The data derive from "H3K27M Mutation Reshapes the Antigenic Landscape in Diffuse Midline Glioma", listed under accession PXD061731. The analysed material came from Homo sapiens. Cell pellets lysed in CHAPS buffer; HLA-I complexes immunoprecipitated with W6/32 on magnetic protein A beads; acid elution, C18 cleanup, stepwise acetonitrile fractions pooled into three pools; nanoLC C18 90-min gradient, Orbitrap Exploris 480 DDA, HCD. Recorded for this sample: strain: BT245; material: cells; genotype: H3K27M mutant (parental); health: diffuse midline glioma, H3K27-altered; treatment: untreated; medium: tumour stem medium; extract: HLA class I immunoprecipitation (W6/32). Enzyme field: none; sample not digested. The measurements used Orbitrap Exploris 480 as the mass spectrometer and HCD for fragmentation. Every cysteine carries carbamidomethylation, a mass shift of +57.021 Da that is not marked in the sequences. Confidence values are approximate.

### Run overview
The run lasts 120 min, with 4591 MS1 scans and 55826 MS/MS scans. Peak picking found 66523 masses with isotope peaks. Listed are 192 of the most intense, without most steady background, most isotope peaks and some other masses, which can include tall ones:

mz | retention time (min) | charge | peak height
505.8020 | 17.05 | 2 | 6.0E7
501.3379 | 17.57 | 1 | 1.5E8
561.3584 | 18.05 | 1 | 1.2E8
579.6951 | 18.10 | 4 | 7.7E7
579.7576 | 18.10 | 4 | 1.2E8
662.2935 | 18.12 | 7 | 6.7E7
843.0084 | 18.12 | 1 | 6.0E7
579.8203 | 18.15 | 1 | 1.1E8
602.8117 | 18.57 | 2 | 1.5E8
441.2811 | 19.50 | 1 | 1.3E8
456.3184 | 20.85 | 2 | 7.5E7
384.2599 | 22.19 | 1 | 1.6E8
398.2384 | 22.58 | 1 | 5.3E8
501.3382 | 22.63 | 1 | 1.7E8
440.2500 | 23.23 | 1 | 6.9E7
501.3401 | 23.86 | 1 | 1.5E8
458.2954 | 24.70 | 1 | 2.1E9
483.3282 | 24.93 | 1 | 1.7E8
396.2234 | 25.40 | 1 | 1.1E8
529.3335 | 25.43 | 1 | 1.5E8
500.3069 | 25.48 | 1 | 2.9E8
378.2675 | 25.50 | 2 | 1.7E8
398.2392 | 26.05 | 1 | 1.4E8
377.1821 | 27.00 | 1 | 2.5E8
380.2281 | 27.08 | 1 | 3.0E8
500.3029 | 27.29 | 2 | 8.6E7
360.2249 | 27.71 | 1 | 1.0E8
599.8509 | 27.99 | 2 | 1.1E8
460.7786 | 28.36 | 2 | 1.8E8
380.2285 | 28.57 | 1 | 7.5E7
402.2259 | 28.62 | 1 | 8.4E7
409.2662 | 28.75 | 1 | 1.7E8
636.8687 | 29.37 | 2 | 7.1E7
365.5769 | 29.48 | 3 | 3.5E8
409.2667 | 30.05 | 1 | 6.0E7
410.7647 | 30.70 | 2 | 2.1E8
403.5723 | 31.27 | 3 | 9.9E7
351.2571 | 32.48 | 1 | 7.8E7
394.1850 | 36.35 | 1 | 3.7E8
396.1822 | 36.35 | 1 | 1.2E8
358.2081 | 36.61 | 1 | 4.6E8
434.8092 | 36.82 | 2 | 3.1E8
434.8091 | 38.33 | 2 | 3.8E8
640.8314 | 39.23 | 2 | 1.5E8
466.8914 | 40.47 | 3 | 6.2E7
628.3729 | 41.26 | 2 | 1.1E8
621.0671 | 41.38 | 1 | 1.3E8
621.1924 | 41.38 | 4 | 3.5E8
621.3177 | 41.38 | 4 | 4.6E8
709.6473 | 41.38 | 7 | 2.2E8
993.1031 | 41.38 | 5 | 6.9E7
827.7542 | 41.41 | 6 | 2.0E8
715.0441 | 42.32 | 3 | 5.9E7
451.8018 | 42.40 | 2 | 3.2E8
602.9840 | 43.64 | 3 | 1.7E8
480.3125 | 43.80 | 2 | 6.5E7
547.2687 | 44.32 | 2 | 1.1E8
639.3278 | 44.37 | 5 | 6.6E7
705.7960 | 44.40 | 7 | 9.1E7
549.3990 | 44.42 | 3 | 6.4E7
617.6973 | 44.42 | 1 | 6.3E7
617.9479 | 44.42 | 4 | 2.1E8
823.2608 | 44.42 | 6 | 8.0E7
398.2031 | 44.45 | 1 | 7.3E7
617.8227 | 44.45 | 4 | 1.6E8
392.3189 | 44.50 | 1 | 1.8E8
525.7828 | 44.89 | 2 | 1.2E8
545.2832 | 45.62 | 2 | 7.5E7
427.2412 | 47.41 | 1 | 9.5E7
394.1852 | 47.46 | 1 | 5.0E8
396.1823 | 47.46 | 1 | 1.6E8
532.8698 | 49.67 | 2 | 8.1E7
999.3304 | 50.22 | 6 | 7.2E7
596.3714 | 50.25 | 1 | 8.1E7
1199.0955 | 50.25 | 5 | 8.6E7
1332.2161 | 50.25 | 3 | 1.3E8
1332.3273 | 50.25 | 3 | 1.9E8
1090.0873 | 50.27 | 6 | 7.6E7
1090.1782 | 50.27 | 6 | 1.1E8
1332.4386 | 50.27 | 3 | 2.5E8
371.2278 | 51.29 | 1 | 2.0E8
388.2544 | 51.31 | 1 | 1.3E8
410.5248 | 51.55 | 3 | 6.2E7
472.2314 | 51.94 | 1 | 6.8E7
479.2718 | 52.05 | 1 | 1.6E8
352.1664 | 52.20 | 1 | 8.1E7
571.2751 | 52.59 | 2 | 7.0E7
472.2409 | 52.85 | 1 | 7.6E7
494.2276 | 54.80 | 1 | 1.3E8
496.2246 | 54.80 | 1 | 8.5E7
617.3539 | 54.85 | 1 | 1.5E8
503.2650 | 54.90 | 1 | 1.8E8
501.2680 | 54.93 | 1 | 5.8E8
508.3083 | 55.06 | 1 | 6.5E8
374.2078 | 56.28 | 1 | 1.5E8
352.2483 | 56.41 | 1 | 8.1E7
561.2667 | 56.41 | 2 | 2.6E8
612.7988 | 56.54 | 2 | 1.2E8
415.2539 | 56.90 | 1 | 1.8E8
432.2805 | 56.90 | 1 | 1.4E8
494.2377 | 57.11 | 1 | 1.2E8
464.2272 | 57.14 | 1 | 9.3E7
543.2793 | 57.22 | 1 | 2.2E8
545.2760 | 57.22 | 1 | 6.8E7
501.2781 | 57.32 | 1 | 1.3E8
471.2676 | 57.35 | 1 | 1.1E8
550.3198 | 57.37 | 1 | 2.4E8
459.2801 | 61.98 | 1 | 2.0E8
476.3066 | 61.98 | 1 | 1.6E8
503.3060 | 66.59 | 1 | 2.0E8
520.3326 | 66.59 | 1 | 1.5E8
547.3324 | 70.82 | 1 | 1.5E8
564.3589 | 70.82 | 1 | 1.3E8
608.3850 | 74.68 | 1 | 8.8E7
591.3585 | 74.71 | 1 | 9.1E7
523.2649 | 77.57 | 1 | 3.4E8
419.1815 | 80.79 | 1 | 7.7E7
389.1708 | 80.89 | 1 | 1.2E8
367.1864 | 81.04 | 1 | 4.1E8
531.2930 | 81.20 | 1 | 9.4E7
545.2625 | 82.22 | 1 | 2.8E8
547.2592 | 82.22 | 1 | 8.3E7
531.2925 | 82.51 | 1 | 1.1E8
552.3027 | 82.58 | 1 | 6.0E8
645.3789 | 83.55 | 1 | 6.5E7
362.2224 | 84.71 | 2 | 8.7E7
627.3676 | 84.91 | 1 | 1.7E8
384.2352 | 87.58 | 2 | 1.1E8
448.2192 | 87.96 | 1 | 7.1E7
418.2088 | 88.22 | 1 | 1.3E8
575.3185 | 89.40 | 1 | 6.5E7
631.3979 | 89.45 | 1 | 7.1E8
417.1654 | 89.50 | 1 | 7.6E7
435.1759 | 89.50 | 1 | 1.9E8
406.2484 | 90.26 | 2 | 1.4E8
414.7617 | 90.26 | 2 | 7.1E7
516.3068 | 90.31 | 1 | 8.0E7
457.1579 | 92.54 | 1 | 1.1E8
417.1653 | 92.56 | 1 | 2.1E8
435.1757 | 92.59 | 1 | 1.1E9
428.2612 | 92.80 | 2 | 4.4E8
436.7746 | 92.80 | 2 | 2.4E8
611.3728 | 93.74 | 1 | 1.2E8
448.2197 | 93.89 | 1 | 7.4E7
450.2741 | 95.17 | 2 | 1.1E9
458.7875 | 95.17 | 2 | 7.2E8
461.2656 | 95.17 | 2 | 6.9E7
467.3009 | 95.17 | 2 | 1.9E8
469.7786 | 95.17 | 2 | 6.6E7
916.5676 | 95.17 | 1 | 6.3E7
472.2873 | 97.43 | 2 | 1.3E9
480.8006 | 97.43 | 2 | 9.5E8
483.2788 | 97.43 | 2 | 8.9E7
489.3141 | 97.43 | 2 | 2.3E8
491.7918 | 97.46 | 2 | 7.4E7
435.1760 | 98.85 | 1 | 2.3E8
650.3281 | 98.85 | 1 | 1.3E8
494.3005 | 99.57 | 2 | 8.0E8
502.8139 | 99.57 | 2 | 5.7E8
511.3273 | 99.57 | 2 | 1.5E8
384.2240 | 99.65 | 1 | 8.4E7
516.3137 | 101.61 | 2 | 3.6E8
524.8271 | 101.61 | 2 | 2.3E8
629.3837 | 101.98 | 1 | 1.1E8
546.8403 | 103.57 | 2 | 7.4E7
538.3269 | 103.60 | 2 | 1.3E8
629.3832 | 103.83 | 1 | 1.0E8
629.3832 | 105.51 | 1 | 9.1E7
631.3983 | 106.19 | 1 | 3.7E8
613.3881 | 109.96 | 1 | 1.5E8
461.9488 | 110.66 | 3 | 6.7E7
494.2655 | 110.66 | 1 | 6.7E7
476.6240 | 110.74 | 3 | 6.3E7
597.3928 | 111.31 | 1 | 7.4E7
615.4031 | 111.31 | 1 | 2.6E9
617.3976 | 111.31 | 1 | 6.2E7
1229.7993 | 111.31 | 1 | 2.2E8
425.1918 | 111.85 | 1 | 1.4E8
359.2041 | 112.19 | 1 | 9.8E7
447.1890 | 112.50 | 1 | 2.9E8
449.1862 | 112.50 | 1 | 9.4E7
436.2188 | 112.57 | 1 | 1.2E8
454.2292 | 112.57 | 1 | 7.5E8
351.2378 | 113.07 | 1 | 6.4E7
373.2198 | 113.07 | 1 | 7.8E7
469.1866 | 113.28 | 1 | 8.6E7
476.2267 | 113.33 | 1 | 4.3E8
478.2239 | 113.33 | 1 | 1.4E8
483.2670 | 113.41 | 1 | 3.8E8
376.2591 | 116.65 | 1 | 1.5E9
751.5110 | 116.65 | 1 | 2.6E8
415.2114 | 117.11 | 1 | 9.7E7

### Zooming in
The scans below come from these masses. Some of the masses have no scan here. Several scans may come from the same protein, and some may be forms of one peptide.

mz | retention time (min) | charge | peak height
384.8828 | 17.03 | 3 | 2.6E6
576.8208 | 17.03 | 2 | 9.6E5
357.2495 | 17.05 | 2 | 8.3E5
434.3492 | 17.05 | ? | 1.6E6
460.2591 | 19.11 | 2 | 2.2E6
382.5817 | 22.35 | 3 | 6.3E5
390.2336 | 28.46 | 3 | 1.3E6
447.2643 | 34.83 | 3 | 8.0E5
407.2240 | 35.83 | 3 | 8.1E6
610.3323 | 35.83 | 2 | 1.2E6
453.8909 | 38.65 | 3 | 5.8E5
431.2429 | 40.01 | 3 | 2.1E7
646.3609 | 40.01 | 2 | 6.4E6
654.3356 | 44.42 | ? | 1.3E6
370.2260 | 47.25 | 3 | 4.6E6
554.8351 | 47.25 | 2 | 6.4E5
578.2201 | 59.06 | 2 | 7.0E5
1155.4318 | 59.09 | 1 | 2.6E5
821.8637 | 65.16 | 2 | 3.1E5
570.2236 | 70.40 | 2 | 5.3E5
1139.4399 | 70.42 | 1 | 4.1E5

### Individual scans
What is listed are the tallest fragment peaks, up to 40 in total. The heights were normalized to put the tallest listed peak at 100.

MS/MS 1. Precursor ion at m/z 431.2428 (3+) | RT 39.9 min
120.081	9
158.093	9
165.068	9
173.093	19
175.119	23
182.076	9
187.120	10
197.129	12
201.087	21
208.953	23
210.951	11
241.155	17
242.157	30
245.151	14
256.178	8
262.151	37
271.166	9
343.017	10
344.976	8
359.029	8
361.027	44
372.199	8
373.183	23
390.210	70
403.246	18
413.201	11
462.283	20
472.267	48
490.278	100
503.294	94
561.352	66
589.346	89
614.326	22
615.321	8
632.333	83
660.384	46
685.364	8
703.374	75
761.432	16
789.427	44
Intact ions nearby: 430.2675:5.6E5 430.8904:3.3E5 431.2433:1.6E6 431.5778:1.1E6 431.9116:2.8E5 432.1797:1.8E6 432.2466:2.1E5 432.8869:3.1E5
Putative IDs: {"RVFSVAELQSR": "very strong"}
Protein: Trafficking protein particle complex subunit 5 (TRAPPC5, Q8IUR0)
Fragment ions:
120.08: b2-NH3++
158.09: y1-NH3+
173.09: int(AE-CO)
175.12: y1+
201.09: int(AE)
256.18: b2+
262.15: y2+
372.20: y3-H2O+
373.18: y3-NH3+
390.21: y3+
403.25: b3+
462.28: a4+
472.27: b4-H2O+
490.28: b4+
503.29: y4+
561.35: a5+
589.35: b5+
614.33: y5-H2O+
632.33: y5+
660.38: b6+
685.36: y6-H2O+
703.37: y6+
761.43: a7+
789.43: b7+

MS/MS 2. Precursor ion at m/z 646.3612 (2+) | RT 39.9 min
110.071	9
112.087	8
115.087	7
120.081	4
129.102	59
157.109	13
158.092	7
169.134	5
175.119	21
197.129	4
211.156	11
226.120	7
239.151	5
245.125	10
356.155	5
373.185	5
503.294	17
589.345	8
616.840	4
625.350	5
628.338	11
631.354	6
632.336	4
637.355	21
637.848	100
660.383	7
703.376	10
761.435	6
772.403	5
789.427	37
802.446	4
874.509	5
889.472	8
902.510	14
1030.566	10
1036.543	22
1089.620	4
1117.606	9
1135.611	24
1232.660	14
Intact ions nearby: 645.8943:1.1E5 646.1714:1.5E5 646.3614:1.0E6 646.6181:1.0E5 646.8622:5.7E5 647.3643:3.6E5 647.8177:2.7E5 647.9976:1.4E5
The same neutral mass as scan 1, at another charge and at about the same time. Recurring here: scan 1's b5+, b6+, b7+, y1+, y4+, y5+ and y6+.
Putative IDs: {"RVFSVAELQSR": "very strong"}
Protein: Trafficking protein particle complex subunit 5 (TRAPPC5, Q8IUR0)
Fragment ions:
112.09: immonium R-NH3
120.08: immonium F
157.11: y1-H2O+
158.09: y1-NH3+
175.12: y1+
239.15: b2-NH3+
245.13: y2-NH3+
373.19: y3-NH3+
503.29: y4+
589.35: b5+
632.34: y5+
637.36: parent-H2O++
637.85: parent-NH3++
660.38: b6+
703.38: y6+
761.44: a7+
772.40: b7-NH3+
789.43: b7+
802.45: y7+
874.51: a8+
889.47: y8+
902.51: b8+
1030.57: b9+
1036.54: y9+
1117.61: b10+
1135.61: y10+

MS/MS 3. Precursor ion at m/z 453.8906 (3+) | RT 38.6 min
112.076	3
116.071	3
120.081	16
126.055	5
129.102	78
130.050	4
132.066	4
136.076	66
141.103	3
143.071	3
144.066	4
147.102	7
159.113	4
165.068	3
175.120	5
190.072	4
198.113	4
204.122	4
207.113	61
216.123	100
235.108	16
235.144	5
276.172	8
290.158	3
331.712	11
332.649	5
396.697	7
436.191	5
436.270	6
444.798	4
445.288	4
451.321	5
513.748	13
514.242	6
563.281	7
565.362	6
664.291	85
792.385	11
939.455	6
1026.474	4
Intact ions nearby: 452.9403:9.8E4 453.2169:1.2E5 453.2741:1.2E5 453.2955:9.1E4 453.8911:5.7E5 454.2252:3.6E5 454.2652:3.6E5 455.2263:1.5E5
Putative IDs: {"AYVSFKPCMTR": "very strong"}
Protein: E3 ubiquitin-protein ligase Praja-2 (PJA2, O43164)
Fragment ions:
120.08: immonium F
136.08: immonium Y
175.12: y1+
207.11: a2+
235.11: b2+
276.17: int(FK)
332.65: y5++
396.70: y6++
513.75: y8++
563.28: y9++
664.29: y5+
792.39: y6+
939.46: y7+

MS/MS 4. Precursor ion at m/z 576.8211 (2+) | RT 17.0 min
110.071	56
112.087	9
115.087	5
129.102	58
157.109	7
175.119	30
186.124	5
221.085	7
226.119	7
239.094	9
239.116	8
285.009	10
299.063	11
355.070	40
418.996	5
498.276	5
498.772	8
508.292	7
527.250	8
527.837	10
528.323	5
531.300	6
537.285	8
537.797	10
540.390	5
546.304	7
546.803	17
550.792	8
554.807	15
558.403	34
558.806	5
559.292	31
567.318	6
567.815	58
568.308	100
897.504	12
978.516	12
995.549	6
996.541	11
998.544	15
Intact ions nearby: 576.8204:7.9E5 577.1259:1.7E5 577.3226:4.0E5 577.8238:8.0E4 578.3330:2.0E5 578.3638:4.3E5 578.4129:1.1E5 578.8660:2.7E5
Putative IDs: {"HTNLRKNNR": "very strong"}
Protein: Large ribosomal subunit protein uL4 (RPL4, P36578)
Fragment ions:
110.07: immonium H
112.09: immonium R-NH3
157.11: y1-H2O+
175.12: y1+
239.12: b2+
508.29: y8++
531.30: y4+
567.82: parent-H2O++
568.31: parent-NH3++
897.50: y7-NH3+
978.52: b8+
998.54: y8-NH3+

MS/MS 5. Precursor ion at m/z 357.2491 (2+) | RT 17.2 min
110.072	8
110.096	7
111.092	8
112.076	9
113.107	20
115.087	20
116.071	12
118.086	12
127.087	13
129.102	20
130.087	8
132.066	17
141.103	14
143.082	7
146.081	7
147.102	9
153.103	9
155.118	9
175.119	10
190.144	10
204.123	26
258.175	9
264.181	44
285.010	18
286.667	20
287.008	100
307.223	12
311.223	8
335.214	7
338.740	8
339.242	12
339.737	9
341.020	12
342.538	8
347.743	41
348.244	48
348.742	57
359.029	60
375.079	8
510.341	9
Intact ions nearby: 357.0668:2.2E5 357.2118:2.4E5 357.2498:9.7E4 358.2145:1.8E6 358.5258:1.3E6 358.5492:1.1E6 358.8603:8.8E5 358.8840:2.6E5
Putative IDs: no reliable match

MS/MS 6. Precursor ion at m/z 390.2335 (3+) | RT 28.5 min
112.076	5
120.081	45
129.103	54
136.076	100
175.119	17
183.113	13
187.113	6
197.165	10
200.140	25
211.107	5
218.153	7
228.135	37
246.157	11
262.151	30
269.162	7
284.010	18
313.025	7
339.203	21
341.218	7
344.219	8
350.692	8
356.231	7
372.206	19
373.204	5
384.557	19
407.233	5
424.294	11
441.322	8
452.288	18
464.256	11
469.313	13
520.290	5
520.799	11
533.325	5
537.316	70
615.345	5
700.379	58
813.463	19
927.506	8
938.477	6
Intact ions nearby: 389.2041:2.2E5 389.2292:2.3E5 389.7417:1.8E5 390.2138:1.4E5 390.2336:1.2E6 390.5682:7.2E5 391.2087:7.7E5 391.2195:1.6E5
Putative IDs: {"KLNIYFKSR": "very strong"}
Protein: Ceramide synthase 1 (CERS1, P27544)
Fragment ions:
120.08: immonium F
136.08: immonium Y
175.12: y1+
187.11: y3-NH3++
200.14: int(LN-CO)
228.14: int(LN)
262.15: y2+
269.16: y4++
339.20: b3-NH3+
341.22: int(LNI)
350.69: y5++
356.23: b3+
384.56: parent-NH3+++
407.23: y6++
441.32: a4+
452.29: b4-NH3+
464.26: y7++
469.31: b4+
520.29: y4-NH3+
520.80: y8++
537.32: y4+
615.35: b5-NH3+
700.38: y5+
813.46: y6+
927.51: y7+

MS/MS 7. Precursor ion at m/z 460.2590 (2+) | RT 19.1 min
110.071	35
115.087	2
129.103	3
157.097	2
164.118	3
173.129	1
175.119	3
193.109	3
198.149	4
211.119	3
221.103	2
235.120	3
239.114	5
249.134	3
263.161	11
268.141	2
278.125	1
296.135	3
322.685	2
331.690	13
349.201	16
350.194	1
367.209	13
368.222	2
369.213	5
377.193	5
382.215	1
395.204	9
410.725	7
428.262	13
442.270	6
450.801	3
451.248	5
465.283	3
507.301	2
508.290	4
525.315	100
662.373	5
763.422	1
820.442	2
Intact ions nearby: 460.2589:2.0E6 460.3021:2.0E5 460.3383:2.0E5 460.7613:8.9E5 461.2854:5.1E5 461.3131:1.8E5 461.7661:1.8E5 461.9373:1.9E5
Putative IDs: {"VGTHPPVGR": "very strong"}
Protein: Cortactin-binding protein 2 (CTTNBP2, Q8WZ74)
Fragment ions:
110.07: immonium H
129.10: a2+
157.10: b2+
175.12: y1+
211.12: int(TH-CO)
221.10: int(TH-H2O)
235.12: int(HP)
239.11: int(TH)
263.16: y5++
278.13: int(GTH-H2O)
296.14: int(GTH)
331.69: y6++
367.21: a4+
377.19: b4-H2O+
382.22: y7++
395.20: b4+
410.73: y8++
428.26: y4+
508.29: y5-NH3+
525.32: y5+
662.37: y6+
763.42: y7+
820.44: y8+

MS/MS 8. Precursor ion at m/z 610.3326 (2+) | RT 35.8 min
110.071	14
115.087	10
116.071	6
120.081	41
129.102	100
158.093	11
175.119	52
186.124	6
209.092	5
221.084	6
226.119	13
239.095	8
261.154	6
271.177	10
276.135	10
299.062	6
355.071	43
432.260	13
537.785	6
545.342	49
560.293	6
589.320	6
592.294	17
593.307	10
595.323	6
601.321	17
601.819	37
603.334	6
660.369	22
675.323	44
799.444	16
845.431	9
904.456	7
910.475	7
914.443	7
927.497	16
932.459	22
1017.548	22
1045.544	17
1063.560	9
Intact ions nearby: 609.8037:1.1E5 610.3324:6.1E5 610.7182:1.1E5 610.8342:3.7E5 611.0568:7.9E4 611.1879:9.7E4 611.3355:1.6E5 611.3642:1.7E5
Putative IDs: {"AGFQRDLGSLR": "very strong"}
Protein: Sterol regulatory element-binding protein 2 (SREBF2, Q12772)
Fragment ions:
120.08: immonium F
158.09: y1-NH3+
175.12: y1+
271.18: y2-NH3+
276.14: b3+
432.26: y4+
537.79: y9-NH3++
545.34: y5+
560.29: b5+
601.32: parent-H2O++
601.82: parent-NH3++
660.37: y6+
675.32: b6+
799.44: y7-NH3+
845.43: b8+
914.44: b9-H2O+
927.50: y8-NH3+
932.46: b9+
1017.55: a10+
1045.54: b10+

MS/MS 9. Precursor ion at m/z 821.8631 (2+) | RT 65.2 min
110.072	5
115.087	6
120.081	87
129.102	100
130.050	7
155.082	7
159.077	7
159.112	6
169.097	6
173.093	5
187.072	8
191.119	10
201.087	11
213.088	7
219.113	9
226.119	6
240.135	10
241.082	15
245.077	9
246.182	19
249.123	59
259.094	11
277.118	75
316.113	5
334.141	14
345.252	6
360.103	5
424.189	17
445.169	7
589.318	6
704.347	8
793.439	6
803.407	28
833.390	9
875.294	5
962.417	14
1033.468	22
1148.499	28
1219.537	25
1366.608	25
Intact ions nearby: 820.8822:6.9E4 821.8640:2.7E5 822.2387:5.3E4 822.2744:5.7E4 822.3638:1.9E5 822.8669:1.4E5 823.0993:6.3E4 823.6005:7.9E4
Putative IDs: {"FEFADAEEDDEVKV": "very strong"}
Protein: Cdc42 effector protein 1 (CDC42EP1, Q00587)
Fragment ions:
120.08: immonium F
159.08: int(AD-CO)
173.09: int(AE-CO)
187.07: int(AD)
191.12: int(FA-CO)
201.09: int(AE)
219.11: int(FA)
241.08: int(EE-H2O)
245.08: int(ED)
246.18: y2+
249.12: a2+
259.09: int(EE)
277.12: b2+
316.11: int(DAE)
334.14: int(FAD)
345.25: y3+
360.10: int(EDD)
424.19: b3+
589.32: y5+
704.35: y6+
833.39: y7+
1033.47: y9+
1148.50: y10+
1219.54: y11+
1366.61: y12+

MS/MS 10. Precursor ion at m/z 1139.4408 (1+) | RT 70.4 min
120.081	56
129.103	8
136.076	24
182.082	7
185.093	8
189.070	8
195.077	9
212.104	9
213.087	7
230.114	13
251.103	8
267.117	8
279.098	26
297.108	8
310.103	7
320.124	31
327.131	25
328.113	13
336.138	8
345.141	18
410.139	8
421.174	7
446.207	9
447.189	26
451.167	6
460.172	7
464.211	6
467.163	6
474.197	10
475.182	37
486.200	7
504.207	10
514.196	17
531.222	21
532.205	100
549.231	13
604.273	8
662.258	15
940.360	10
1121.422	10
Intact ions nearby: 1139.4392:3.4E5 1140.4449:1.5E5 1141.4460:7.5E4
Putative IDs: {"QTDFGMYDY": "very strong"}
Protein: Putative phosphatidylinositol 4-kinase alpha-like protein P2 (PI4KAP2, A4QPH2) (or a close relative)
Fragment ions:
120.08: immonium F
136.08: immonium Y
182.08: y1+
189.07: int(GM)
230.11: b2+
279.10: y2-H2O+
297.11: y2+
320.12: int(DFG)
336.14: int(FGM)
345.14: b3+
410.14: int(MYD)
421.17: int(TDFG)
451.17: int(DFGM)
460.17: y3+
467.16: int(GMYD)
474.20: b4-H2O+
475.18: b4-NH3+
531.22: b5-H2O+
532.21: b5-NH3+
549.23: b5+
662.26: b6-H2O+
940.36: b8-H2O+
1121.42: parent-H2O+

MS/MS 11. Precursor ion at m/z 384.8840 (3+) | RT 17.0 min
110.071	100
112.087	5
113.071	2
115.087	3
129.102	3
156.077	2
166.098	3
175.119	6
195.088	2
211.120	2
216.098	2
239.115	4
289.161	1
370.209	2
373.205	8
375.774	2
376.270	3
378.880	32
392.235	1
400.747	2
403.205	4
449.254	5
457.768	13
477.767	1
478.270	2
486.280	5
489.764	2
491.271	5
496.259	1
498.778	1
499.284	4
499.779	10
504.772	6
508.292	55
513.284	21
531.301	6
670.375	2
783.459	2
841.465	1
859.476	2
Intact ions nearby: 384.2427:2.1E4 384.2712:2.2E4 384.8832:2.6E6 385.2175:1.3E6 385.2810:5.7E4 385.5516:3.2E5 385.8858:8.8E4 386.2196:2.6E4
The same neutral mass as scan 4, at another charge and at about the same time. Recurring here: scan 4's b2+, y1+, y4+ and y8++.
Putative IDs: {"HTNLRKNNR": "very strong"}
Protein: Large ribosomal subunit protein uL4 (RPL4, P36578)
Fragment ions:
110.07: immonium H
112.09: immonium R-NH3
175.12: y1+
211.12: a2+
216.10: int(TN)
239.12: b2+
289.16: y2+
378.88: parent-H2O+++
392.24: y6-NH3++
400.75: y6++
403.21: y3+
449.25: y7-NH3++
457.77: y7++
489.76: b8++
499.28: y8-H2O++
499.78: y8-NH3++
508.29: y8++
531.30: y4+
670.38: y5-NH3+
783.46: y6-NH3+

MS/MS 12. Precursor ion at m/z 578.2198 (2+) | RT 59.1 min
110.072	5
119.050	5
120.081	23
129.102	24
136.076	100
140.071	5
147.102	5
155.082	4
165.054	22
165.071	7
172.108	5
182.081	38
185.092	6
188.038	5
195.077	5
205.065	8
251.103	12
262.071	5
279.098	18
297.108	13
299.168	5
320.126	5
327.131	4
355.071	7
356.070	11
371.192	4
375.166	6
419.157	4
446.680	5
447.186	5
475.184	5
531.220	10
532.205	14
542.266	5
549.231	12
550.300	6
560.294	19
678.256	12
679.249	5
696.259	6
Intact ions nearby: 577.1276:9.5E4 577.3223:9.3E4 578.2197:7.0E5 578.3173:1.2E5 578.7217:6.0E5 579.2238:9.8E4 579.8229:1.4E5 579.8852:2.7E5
Relative to scan 10, this peptide measures about 15.99 Da heavier. Shared peaks include scan 10's b5+, y1+ and y2+.
Putative IDs: {"QTDFGM[+15.9949]YDY": "very strong"}
Protein: Putative phosphatidylinositol 4-kinase alpha-like protein P2 (PI4KAP2, A4QPH2) (or a close relative)
Fragment ions:
120.08: immonium F
136.08: immonium Y
182.08: y1+
205.07: int(GM[+15.9949])
279.10: y2-H2O+
297.11: y2+
320.13: int(DFG)
327.13: b3-H2O+
475.18: b4-NH3+
531.22: b5-H2O+
532.21: b5-NH3+
549.23: b5+
678.26: b6-H2O+
679.25: b6-NH3+
696.26: b6+

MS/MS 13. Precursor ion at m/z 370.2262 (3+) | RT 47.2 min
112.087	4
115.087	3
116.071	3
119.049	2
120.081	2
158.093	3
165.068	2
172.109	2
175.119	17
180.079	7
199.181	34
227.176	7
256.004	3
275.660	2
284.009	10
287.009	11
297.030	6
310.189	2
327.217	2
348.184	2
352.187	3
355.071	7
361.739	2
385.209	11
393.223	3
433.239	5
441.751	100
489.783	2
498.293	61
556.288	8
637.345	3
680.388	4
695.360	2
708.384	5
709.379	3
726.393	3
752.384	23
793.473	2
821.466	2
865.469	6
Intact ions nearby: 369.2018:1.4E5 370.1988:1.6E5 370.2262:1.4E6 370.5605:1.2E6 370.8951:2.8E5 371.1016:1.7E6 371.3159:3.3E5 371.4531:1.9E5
Putative IDs: {"IILGRYFAR": "very strong"}
Protein: Cell adhesion molecule 1 (CADM1, Q9BY67)
Fragment ions:
112.09: immonium R-NH3
120.08: immonium F
158.09: y1-NH3+
175.12: y1+
199.18: a2+
227.18: b2+
327.22: int(LGR)
348.18: y5-NH3++
385.21: y6++
393.22: y3+
433.24: y7-NH3++
441.75: y7++
489.78: y8-NH3++
498.29: y8++
556.29: y4+
695.36: y5-NH3+
752.38: y6-NH3+
865.47: y7-NH3+

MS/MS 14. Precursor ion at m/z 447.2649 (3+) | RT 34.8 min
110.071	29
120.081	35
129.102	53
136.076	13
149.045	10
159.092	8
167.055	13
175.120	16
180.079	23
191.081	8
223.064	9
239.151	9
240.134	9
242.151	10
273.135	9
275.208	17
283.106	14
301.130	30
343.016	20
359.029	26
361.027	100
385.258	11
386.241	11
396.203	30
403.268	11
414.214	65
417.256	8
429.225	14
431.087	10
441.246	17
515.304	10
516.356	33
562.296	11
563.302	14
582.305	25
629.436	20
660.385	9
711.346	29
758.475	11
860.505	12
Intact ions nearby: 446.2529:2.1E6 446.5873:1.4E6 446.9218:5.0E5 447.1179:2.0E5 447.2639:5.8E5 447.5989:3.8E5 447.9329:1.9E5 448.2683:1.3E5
Putative IDs: {"HYLPAEILQKK": "very strong"}
Protein: Poly(A) polymerase gamma (PAPOLG, Q9BWT3)
Fragment ions:
110.07: immonium H
129.10: y1-H2O+
136.08: immonium Y
242.15: int(LQ)
273.14: a2+
275.21: y2+
301.13: b2+
385.26: y3-H2O+
386.24: y3-NH3+
396.20: b3-H2O+
403.27: y3+
414.21: b3+
516.36: y4+
582.31: b5+
629.44: y5+
711.35: b6+
758.48: y6+

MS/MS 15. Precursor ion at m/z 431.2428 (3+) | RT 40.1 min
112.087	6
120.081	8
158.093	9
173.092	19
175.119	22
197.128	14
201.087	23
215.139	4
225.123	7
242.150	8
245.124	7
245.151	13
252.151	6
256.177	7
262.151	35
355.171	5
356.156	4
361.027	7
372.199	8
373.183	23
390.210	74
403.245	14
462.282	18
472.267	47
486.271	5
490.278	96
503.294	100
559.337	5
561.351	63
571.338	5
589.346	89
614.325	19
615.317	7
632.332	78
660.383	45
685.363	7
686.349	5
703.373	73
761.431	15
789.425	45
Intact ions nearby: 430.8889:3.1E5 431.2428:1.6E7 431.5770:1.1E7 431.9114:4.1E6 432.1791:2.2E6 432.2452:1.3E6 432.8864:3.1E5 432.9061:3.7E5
Same precursor as scan 1 and at about the same time. Shared peaks include scan 1's b6+, b7+, y1+, y2+, y3+, y4+, y5+ and y6+.
Putative IDs: {"RVFSVAELQSR": "very strong"}
Protein: Trafficking protein particle complex subunit 5 (TRAPPC5, Q8IUR0)
Fragment ions:
112.09: immonium R-NH3
120.08: b2-NH3++
158.09: y1-NH3+
173.09: int(AE-CO)
175.12: y1+
201.09: int(AE)
242.15: int(LQ)
245.12: y2-NH3+
252.15: y4++
256.18: b2+
262.15: y2+
372.20: y3-H2O+
373.18: y3-NH3+
390.21: y3+
403.25: b3+
462.28: a4+
472.27: b4-H2O+
486.27: y4-NH3+
490.28: b4+
503.29: y4+
561.35: a5+
571.34: b5-H2O+
589.35: b5+
614.33: y5-H2O+
632.33: y5+
660.38: b6+
685.36: y6-H2O+
686.35: y6-NH3+
703.37: y6+
761.43: a7+
789.43: b7+

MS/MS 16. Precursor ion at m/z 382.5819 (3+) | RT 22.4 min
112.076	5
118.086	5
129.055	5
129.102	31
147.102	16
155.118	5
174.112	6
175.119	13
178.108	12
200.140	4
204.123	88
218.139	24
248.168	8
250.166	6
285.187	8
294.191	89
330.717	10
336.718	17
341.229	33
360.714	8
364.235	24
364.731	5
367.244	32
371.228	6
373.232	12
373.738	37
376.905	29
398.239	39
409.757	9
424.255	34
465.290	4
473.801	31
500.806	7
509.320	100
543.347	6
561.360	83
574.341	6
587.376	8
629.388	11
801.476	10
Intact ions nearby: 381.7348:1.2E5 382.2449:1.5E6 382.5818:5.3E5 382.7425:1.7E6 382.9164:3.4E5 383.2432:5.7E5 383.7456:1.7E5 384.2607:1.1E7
Putative IDs: {"KAKNIFRIR": "very strong"}
Protein: Neuroepithelial cell-transforming gene 1 protein (NET1, Q7Z628)
Fragment ions:
175.12: y1+
200.14: b2+
376.91: parent-NH3+++
409.76: y6++
465.29: y7-NH3++
473.80: y7++
500.81: y8-NH3++
509.32: y8++
801.48: y6-NH3+

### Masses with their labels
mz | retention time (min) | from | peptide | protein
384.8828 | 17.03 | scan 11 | HTNLRKNNR | RPL4
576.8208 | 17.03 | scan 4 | HTNLRKNNR | RPL4
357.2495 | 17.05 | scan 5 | unknown | -
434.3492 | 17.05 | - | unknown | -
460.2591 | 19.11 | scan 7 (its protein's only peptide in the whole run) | VGTHPPVGR | CTTNBP2 (rests on one peptide)
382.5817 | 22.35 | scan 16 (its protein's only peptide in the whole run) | KAKNIFRIR | NET1 (rests on one peptide)
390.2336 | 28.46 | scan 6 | KLNIYFKSR | CERS1
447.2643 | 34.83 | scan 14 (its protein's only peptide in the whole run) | HYLPAEILQKK | PAPOLG (rests on one peptide)
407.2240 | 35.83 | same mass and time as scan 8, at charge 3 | AGFQRDLGSLR | SREBF2
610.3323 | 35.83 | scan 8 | AGFQRDLGSLR | SREBF2
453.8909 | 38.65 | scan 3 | AYVSFKPCMTR | PJA2
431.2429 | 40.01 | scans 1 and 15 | RVFSVAELQSR | TRAPPC5
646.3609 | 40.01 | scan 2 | RVFSVAELQSR | TRAPPC5
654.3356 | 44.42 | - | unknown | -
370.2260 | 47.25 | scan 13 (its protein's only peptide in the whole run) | IILGRYFAR | CADM1 (rests on one peptide)
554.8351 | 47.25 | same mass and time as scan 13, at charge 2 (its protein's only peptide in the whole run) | IILGRYFAR | CADM1 (rests on one peptide)
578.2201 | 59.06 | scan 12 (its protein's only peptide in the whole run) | QTDFGM[+15.9949]YDY | PI4KAP2 (or a close relative) (rests on one peptide)
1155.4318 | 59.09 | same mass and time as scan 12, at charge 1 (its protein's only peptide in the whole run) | QTDFGM[+15.9949]YDY | PI4KAP2 (or a close relative) (rests on one peptide)
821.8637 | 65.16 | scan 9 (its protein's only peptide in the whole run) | FEFADAEEDDEVKV | CDC42EP1 (rests on one peptide)
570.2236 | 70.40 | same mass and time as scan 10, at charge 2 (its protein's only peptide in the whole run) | QTDFGMYDY | PI4KAP2 (or a close relative) (rests on one peptide)
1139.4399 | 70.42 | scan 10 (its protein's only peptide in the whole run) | QTDFGMYDY | PI4KAP2 (or a close relative) (rests on one peptide)